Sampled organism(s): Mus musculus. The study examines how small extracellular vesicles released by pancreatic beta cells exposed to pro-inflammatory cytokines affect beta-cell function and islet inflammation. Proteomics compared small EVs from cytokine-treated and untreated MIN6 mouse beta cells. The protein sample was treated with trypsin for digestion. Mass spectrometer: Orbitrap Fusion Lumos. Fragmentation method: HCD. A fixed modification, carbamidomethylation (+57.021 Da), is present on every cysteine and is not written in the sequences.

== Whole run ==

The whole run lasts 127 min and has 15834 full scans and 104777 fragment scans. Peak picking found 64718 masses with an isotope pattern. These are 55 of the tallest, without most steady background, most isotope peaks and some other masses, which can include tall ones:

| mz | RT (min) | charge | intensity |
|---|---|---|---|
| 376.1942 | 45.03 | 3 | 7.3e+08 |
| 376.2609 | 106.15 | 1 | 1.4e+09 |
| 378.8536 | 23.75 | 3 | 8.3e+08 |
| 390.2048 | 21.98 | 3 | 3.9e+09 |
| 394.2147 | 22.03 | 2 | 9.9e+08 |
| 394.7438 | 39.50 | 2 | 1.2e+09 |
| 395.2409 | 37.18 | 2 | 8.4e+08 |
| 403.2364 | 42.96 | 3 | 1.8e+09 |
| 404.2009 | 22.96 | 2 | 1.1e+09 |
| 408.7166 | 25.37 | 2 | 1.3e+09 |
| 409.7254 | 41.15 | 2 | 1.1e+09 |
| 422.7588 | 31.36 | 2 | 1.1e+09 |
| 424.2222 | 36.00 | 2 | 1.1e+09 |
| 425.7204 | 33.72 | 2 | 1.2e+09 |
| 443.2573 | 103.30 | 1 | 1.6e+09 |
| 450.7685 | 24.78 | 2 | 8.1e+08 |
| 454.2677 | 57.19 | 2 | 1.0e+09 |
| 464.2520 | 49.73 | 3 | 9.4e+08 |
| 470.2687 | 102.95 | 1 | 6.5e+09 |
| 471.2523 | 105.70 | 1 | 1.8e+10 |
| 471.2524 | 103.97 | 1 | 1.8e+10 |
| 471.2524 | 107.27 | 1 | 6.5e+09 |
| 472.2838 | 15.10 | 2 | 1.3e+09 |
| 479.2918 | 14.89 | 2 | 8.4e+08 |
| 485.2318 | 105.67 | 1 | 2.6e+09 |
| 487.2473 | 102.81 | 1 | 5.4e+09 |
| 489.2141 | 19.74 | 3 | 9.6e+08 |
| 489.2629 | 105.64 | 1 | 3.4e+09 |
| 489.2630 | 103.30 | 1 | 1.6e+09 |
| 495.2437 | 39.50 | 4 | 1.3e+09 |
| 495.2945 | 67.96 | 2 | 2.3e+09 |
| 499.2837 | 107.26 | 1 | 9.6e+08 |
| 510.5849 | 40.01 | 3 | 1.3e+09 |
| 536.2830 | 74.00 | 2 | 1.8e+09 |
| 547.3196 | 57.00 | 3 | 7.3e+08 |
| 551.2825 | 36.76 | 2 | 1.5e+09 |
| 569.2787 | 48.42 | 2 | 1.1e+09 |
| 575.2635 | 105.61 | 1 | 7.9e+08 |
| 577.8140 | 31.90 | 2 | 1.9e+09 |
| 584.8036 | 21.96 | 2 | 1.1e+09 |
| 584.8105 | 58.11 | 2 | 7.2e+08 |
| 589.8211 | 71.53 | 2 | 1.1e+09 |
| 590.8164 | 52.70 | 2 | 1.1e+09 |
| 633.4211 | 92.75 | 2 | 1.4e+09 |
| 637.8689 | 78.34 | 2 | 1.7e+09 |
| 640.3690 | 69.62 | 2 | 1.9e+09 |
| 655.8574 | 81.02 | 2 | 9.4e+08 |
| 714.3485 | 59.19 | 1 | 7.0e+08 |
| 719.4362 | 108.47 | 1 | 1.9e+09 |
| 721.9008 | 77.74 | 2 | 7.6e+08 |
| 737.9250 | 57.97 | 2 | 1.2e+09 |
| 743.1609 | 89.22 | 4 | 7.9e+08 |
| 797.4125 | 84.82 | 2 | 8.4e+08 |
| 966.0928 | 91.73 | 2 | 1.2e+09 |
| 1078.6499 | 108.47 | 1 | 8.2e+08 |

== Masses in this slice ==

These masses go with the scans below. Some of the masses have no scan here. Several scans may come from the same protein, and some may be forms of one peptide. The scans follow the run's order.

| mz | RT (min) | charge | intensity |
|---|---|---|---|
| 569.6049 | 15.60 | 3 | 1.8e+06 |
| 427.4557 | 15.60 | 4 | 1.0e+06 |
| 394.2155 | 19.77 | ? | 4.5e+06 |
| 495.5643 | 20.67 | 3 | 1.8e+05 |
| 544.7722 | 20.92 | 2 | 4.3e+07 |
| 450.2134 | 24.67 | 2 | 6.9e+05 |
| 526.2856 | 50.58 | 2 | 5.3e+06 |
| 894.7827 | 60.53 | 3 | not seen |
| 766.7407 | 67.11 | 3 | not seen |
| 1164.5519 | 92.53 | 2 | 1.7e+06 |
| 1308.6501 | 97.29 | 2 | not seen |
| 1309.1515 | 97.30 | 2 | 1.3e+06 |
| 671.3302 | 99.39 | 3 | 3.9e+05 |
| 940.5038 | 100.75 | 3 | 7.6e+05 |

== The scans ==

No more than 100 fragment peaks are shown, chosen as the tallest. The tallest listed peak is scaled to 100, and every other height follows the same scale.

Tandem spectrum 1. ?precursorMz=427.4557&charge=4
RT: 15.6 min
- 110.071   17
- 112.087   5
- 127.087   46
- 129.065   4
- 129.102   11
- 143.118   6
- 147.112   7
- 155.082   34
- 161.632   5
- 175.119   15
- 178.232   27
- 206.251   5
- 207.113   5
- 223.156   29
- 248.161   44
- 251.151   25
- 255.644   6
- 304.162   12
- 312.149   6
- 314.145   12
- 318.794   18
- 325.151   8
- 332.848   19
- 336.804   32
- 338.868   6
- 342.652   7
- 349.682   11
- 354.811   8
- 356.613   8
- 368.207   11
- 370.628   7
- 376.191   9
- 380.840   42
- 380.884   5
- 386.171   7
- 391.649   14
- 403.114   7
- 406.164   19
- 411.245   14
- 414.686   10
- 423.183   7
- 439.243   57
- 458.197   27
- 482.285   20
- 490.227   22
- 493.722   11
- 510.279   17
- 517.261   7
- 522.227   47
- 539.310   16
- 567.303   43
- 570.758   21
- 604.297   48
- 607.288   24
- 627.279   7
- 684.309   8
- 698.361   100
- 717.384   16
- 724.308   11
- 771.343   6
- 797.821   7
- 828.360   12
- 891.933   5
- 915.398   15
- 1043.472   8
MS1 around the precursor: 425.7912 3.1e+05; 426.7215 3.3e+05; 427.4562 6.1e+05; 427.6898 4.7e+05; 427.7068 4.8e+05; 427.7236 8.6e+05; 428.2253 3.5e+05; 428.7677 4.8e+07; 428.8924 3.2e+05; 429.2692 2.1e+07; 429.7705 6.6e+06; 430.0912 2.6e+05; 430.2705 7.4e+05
Proposed sequence: RGPGAAGPGASGSGHGEER (99%)
Matched peaks:
* 110.07 = imm(H)
* 112.09 = imm(R-NH3)
* 175.12 = y1
* 255.64 = b6(2+)
* 304.16 = y2
* 314.15 = y5(2+)
* 342.65 = y6(2+)
* 368.21 = b4
* 380.84 = y12(3+)
* 386.17 = y7(2+)
* 406.16 = y8-NH3(2+)
* 411.25 = a5
* 414.69 = y8(2+)
* 439.24 = b5
* 458.20 = y9(2+)
* 482.29 = a6
* 490.23 = y4
* 493.72 = y10(2+)
* 510.28 = b6
* 522.23 = y11(2+)
* 539.31 = a7
* 567.30 = b7
* 570.76 = y12(2+)
* 627.28 = y5
* 684.31 = y6
* 771.34 = y7
* 828.36 = y8
* 915.40 = y9
Apparently also in the isolation window: HISPGDTK [z=2] - y1 147.11, y2 248.16, b2 251.15, y5 517.26, y6 604.30, b6 607.29, y7 717.38

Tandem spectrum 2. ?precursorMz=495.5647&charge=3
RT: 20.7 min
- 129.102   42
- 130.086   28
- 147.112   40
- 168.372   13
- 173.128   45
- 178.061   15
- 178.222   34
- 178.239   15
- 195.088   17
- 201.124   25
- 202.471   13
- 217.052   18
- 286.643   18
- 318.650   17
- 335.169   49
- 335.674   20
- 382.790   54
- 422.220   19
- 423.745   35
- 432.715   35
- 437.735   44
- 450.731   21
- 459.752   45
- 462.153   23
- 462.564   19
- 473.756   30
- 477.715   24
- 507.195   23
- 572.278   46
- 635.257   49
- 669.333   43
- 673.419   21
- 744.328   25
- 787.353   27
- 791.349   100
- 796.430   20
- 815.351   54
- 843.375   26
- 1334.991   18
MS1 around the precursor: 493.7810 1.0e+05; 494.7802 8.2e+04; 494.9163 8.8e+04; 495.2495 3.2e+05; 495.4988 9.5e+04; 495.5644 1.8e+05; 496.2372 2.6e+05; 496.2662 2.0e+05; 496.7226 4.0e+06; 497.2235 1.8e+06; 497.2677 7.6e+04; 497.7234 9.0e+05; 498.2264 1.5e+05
Proposed sequence: RGPDACSAPPGGADR at M+1 (60%)
Matched peaks:
* 286.64 = y6(2+)
* 335.17 = y7(2+)
* 572.28 = y6
* 669.33 = y7
* 787.35 = a8
* 815.35 = b8

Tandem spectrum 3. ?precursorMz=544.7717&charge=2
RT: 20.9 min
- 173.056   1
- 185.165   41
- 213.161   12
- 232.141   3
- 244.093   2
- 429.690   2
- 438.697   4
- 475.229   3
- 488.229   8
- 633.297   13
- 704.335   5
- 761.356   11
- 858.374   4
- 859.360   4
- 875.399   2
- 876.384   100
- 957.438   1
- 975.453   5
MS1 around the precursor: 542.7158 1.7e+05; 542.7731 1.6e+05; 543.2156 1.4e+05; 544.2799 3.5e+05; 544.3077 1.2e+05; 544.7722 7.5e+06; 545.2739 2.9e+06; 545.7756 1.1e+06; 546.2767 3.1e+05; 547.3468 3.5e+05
Proposed sequence: LVN(+0.98)GASANEGR (99%)
Matched peaks:
* 173.06 = int. N(+0.98)G
* 185.17 = a2
* 213.16 = b2
* 232.14 = y2
* 244.09 = int. NE
* 429.69 = y9-H2O(2+)
* 438.70 = y9(2+)
* 475.23 = y4
* 488.23 = y10(2+)
* 633.30 = y6
* 704.34 = y7
* 761.36 = y8
* 858.37 = y9-H2O
* 859.36 = y9-NH3
* 876.38 = y9
* 957.44 = y10-H2O
* 975.45 = y10

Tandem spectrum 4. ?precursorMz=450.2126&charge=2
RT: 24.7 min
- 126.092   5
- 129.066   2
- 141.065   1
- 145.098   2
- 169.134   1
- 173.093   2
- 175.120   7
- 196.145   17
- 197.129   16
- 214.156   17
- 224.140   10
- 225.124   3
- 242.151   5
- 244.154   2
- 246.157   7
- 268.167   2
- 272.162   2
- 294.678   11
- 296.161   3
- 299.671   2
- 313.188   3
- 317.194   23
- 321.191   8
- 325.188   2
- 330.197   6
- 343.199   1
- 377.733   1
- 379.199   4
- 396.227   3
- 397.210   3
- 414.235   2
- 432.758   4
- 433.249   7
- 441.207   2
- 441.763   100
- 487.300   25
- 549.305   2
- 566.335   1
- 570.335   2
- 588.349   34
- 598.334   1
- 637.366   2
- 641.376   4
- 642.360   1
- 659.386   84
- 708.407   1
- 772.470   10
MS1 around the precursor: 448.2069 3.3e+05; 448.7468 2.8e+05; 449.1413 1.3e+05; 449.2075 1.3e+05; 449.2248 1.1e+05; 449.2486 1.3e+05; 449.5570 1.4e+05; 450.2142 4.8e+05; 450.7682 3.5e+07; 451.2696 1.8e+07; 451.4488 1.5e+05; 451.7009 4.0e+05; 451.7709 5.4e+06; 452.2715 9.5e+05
Proposed sequence: not identified

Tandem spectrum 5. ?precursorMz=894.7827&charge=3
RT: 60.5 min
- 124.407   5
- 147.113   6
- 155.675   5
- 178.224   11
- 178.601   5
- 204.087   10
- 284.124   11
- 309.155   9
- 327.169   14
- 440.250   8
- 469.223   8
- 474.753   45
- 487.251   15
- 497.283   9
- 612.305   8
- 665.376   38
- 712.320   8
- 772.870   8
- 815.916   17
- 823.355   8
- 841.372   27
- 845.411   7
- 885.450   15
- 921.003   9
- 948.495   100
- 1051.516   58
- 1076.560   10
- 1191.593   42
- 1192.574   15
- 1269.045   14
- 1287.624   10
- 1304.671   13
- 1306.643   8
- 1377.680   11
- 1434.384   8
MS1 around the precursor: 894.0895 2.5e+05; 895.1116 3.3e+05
Proposed sequence: GAGPTGAEAEPLPTQLN(+0.98)GAPGEPAPAGPR at M+1 (90%)
Matched peaks:
* 284.12 = int. PGE
* 309.16 = int. PTQ-H2O
* 327.17 = int. PTQ
* 440.25 = int. LPTQ
* 474.75 = y10(2+)
* 497.28 = y5
* 612.31 = int. PTQLN(+0.98)G
* 665.38 = y7
* 712.32 = b9
* 815.92 = y17(2+)
* 823.36 = b10-H2O
* 841.37 = b10
* 921.00 = y19(2+)
* 948.50 = y10
* 1051.52 = b12
* 1076.56 = y12
* 1191.59 = y13
* 1287.62 = y14-NH3
* 1304.67 = y14
* 1377.68 = b15

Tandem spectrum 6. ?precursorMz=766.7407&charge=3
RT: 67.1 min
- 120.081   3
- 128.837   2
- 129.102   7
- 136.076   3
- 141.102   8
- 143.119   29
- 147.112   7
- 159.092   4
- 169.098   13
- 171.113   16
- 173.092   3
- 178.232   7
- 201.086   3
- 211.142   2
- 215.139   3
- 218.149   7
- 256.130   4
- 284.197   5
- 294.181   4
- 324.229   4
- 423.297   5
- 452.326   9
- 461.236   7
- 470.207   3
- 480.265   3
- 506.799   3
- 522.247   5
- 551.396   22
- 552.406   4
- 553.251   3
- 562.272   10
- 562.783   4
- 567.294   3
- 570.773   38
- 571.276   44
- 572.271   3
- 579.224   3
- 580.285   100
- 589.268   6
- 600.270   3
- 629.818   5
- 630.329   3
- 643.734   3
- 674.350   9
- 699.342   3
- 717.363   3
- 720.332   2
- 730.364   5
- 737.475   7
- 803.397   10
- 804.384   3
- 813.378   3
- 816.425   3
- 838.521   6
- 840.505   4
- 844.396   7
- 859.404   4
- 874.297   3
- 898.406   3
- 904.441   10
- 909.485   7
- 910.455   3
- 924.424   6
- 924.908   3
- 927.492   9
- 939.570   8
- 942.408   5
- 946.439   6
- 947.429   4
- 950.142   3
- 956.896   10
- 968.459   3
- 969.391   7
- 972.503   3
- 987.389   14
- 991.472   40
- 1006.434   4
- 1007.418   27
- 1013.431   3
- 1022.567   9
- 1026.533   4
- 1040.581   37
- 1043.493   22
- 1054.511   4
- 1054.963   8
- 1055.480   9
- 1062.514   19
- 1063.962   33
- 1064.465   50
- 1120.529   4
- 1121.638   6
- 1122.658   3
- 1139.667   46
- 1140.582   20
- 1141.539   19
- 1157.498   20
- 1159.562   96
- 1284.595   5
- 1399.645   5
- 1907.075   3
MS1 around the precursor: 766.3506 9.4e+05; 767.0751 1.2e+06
Proposed sequence: EATTWKPLLVPASTENVNEAK (99%)
Matched peaks:
* 129.10 = y1-H2O
* 141.10 = int. PA-CO
* 147.11 = y1
* 159.09 = imm(W)
* 169.10 = int. PA
* 173.09 = a2
* 201.09 = b2
* 218.15 = y2
* 256.13 = int. PAS
* 324.23 = int. PLL
* 423.30 = int. PLLV
* 452.33 = int. KPLL
* 461.24 = y4
* 571.28 = y11-H2O(2+)
* 580.29 = y11(2+)
* 589.27 = b5
* 629.82 = y12(2+)
* 674.35 = y6
* 699.34 = b6-H2O
* 717.36 = b6
* 803.40 = y7
* 904.44 = y8
* 909.49 = b8-H2O
* 910.46 = b8-NH3
* 927.49 = b8
* 991.47 = y9
* 1022.57 = b9-H2O
* 1040.58 = b9
* 1062.51 = y10
* 1121.64 = b10-H2O
* 1139.67 = b10
* 1141.54 = y11-H2O
* 1159.56 = y11

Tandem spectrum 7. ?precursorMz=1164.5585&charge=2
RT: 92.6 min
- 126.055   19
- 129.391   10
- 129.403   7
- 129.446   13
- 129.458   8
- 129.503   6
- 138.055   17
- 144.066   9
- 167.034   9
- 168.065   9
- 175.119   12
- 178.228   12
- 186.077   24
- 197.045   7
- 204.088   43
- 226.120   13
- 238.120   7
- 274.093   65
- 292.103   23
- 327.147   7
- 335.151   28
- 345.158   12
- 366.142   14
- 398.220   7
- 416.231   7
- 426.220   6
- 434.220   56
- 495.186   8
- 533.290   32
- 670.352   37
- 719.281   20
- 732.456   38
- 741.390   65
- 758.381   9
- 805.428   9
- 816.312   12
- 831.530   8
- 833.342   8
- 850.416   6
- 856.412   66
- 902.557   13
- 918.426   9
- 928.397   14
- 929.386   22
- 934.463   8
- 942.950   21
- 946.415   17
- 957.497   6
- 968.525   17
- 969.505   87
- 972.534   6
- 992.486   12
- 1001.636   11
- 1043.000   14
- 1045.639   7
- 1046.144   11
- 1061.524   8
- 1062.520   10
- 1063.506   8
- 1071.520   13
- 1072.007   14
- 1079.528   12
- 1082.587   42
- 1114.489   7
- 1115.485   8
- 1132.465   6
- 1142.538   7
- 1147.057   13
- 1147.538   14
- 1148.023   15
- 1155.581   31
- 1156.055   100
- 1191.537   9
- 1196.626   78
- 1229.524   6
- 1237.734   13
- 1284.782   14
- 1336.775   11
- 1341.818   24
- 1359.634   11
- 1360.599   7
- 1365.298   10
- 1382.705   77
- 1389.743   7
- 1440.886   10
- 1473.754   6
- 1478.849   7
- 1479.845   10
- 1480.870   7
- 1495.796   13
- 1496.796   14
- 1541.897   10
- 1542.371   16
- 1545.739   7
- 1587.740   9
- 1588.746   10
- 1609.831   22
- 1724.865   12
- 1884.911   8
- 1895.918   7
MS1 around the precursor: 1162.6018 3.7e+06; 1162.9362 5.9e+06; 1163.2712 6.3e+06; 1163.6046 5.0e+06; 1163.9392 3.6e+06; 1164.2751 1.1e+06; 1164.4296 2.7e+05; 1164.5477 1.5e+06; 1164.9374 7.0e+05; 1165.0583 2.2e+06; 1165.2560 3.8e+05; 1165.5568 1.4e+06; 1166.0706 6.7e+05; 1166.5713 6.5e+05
Proposed sequence: WGTVCDNLWNLLDAHVVCR (99%)
Matched peaks:
* 175.12 = y1
* 327.15 = b3-H2O
* 335.15 = y2
* 345.16 = b3
* 426.22 = b4-H2O
* 434.22 = y3
* 533.29 = y4
* 670.35 = y5
* 719.28 = b6
* 741.39 = y6
* 805.43 = y13(2+)
* 816.31 = b7-NH3
* 833.34 = b7
* 856.41 = y7
* 918.43 = a8
* 928.40 = b8-H2O
* 929.39 = b8-NH3
* 942.95 = y15(2+)
* 946.42 = b8
* 969.51 = y8
* 992.49 = y16(2+)
* 1043.00 = y17(2+)
* 1062.52 = y18-H2O(2+)
* 1071.52 = y18(2+)
* 1082.59 = y9
* 1114.49 = b9-H2O
* 1115.49 = b9-NH3
* 1156.06 = p-NH3(2+)
* 1196.63 = y10
* 1229.52 = b10-NH3
* 1359.63 = b11
* 1382.71 = y11
* 1495.80 = y12
* 1496.80 = y12 13C
* 1587.74 = b13
* 1588.75 = b13 13C
* 1609.83 = y13
* 1724.87 = y14
* 1884.91 = y15

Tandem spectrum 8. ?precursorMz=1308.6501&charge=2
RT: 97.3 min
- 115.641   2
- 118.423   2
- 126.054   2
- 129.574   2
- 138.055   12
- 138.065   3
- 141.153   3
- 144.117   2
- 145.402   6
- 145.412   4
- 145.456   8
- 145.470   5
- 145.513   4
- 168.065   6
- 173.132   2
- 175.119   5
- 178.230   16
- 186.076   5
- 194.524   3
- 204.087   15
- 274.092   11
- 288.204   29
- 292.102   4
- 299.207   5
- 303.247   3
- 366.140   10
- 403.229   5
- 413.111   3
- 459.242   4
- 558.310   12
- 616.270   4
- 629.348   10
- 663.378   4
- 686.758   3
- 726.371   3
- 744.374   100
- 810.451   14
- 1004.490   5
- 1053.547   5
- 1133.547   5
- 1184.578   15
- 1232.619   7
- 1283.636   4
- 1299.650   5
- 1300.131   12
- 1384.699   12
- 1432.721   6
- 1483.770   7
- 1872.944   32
Proposed sequence: KGICVADPYEVTVMQDFFIDLR (99%)
Matched peaks:
* 175.12 = y1
* 288.20 = y2
* 299.21 = b3
* 403.23 = y3
* 459.24 = b4
* 558.31 = b5
* 629.35 = b6
* 663.38 = y5
* 726.37 = b7-H2O
* 744.37 = b7
* 810.45 = y6
* 1004.49 = b9
* 1053.55 = y8
* 1133.55 = b10
* 1184.58 = y9
* 1232.62 = b11
* 1283.64 = y10
* 1299.65 = p-H2O(2+)
* 1300.13 = p-NH3(2+)
* 1384.70 = y11
* 1432.72 = b13
* 1483.77 = y12
* 1872.94 = y15

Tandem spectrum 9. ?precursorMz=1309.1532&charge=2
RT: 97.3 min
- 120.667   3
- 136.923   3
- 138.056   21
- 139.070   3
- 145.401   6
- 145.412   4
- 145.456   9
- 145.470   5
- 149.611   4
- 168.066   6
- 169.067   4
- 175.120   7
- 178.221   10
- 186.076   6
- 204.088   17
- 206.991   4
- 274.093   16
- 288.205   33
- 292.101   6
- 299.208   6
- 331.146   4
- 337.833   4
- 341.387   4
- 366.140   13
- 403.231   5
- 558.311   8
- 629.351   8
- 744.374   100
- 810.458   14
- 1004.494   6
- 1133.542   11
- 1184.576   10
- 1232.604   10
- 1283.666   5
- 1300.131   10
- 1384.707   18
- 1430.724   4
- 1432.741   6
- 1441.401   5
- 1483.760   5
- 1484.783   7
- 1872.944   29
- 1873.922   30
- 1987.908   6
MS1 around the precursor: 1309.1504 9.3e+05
Proposed sequence: KGICVADPYEVTVMQDFFIDLR at M+1 (99%)
Matched peaks:
* 175.12 = y1
* 288.21 = y2
* 299.21 = b3
* 331.15 = int. GIC
* 403.23 = y3
* 558.31 = b5
* 629.35 = b6
* 744.37 = b7
* 810.46 = y6
* 1004.49 = b9
* 1133.54 = b10
* 1184.58 = y9
* 1232.60 = b11
* 1283.67 = y10
* 1300.13 = p-NH3(2+)
* 1384.71 = y11
* 1432.74 = b13
* 1483.76 = y12
* 1872.94 = y15

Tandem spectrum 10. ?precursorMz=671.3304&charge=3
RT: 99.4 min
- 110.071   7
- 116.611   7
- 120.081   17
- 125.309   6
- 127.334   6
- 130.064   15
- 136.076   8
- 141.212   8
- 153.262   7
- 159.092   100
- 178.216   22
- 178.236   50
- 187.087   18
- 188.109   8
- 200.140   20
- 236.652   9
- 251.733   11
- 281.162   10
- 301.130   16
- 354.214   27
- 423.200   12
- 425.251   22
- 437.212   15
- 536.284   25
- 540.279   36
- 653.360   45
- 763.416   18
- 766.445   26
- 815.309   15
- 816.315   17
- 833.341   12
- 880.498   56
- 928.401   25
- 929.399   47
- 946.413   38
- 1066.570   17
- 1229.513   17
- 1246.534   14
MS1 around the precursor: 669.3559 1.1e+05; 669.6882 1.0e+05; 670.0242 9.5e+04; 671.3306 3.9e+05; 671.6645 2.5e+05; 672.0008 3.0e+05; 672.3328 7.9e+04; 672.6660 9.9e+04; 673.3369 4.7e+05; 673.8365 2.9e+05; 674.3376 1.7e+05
Against scan 7, this peptide measures about 316.13 Da lighter. Shared peaks include that scan's b8. Moved by the same mass: that scan's y5 to 354.21 (y3 here), y6 to 425.25 (y4 here), y7 to 540.28 (y5 here), y8 to 653.36 (y6 here), y9 to 766.45 (y7 here).
Proposed sequence: WGTVCDNLWNLLDAHVV (99%)
Matched peaks:
* 110.07 = imm(H)
* 159.09 = imm(W)
* 301.13 = int. WN
* 354.21 = y3
* 423.20 = int. DAHV
* 425.25 = y4
* 437.21 = int. LDAH
* 540.28 = y5
* 653.36 = y6
* 766.45 = y7
* 815.31 = b7-H2O
* 880.50 = y8
* 928.40 = b8-H2O
* 946.41 = b8
* 1066.57 = y9
* 1229.51 = b10-NH3
* 1246.53 = b10

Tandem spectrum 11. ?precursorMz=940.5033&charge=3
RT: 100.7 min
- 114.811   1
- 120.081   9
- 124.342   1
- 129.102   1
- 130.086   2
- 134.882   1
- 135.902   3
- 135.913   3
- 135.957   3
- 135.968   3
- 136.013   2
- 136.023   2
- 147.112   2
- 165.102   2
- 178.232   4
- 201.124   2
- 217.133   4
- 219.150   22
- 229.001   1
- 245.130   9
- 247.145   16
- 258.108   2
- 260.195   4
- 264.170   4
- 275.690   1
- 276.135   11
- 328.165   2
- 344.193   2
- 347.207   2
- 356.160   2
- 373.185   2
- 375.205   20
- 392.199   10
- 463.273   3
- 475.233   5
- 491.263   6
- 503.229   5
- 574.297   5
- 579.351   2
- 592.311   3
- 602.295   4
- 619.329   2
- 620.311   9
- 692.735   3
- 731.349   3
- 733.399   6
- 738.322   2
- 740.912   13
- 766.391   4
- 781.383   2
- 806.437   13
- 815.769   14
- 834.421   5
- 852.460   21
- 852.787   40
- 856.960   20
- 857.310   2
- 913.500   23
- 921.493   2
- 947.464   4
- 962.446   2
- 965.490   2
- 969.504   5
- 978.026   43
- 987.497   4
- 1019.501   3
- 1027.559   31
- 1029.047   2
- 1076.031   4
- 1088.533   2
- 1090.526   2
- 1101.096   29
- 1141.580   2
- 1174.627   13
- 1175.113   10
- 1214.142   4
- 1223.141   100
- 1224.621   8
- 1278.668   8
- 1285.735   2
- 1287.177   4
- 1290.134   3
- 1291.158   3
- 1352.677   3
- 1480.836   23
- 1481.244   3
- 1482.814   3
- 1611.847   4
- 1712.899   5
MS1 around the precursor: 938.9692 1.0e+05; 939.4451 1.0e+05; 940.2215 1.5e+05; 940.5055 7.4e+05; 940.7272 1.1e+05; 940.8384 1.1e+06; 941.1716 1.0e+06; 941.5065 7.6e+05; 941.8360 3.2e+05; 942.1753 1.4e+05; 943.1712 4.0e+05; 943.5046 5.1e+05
Proposed sequence: VFQPFFVELTMPYSVIRGEAFTLK (99%)
Matched peaks:
* 120.08 = imm(F)
* 129.10 = y1-H2O
* 130.09 = y1-NH3
* 147.11 = y1
* 217.13 = int. PF-CO
* 219.15 = a2
* 245.13 = int. PF
* 247.15 = b2
* 258.11 = int. GEA
* 260.20 = y2
* 276.14 = int. FQ
* 347.21 = a3
* 373.19 = int. FQP
* 375.21 = b3
* 392.20 = int. PFF
* 491.26 = int. PFFV
* 579.35 = y5
* 602.30 = b5-NH3
* 619.33 = b5
* 620.31 = int. PFFVE
* 733.40 = int. PFFVEL
* 740.91 = y13(2+)
* 766.39 = b6
* 806.44 = y14(2+)
* 815.77 = y21(3+)
* 856.96 = y15(2+)
* 913.50 = y16(2+)
* 969.50 = y17-NH3(2+)
* 978.03 = y17(2+)
* 1027.56 = y18(2+)
* 1101.10 = y19(2+)
* 1174.63 = y20(2+)
* 1214.14 = y21-H2O(2+)
* 1223.14 = y21(2+)
* 1278.67 = y22-NH3(2+)
* 1287.18 = y22(2+)
* 1480.84 = y13
* 1611.85 = y14
* 1712.90 = y15

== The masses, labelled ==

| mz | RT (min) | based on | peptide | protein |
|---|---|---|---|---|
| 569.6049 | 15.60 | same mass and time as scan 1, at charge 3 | RGPGAAGPGASGSGHGEER | Adra2a |
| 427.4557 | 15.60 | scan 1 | RGPGAAGPGASGSGHGEER | Adra2a |
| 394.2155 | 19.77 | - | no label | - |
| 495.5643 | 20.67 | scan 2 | RGPDACSAPPGGADR at M+1 (uncertain) | Adra2a, if the peptide is right |
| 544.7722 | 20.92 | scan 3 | LVN(+0.98)GASANEGR | Lgals3bp |
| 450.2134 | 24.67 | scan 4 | no label | - |
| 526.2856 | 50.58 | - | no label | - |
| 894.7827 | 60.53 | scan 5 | GAGPTGAEAEPLPTQLN(+0.98)GAPGEPAPAGPR at M+1 | Adra2a |
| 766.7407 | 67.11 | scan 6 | EATTWKPLLVPASTENVNEAK | - |
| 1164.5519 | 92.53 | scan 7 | WGTVCDNLWNLLDAHVVCR | Lgals3bp |
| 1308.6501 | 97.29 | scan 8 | KGICVADPYEVTVMQDFFIDLR | - |
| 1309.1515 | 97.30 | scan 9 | KGICVADPYEVTVMQDFFIDLR at M+1 | - |
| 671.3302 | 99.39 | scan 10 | WGTVCDNLWNLLDAHVV | Lgals3bp |
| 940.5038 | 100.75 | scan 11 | VFQPFFVELTMPYSVIRGEAFTLK | - |

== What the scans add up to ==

- Scans 1 and 5: 2 peptides of Alpha-2A adrenergic receptor (Adra2a, Q01338). These scans cover residues 273-301 and 350-368 of its 465 residues. Scan 2 may belong here too.
- Scans 3, 7 and 10: 3 peptides of Galectin-3-binding protein (Lgals3bp, Q07797). These scans cover residues 26-36 and 45-63 of its 577 residues.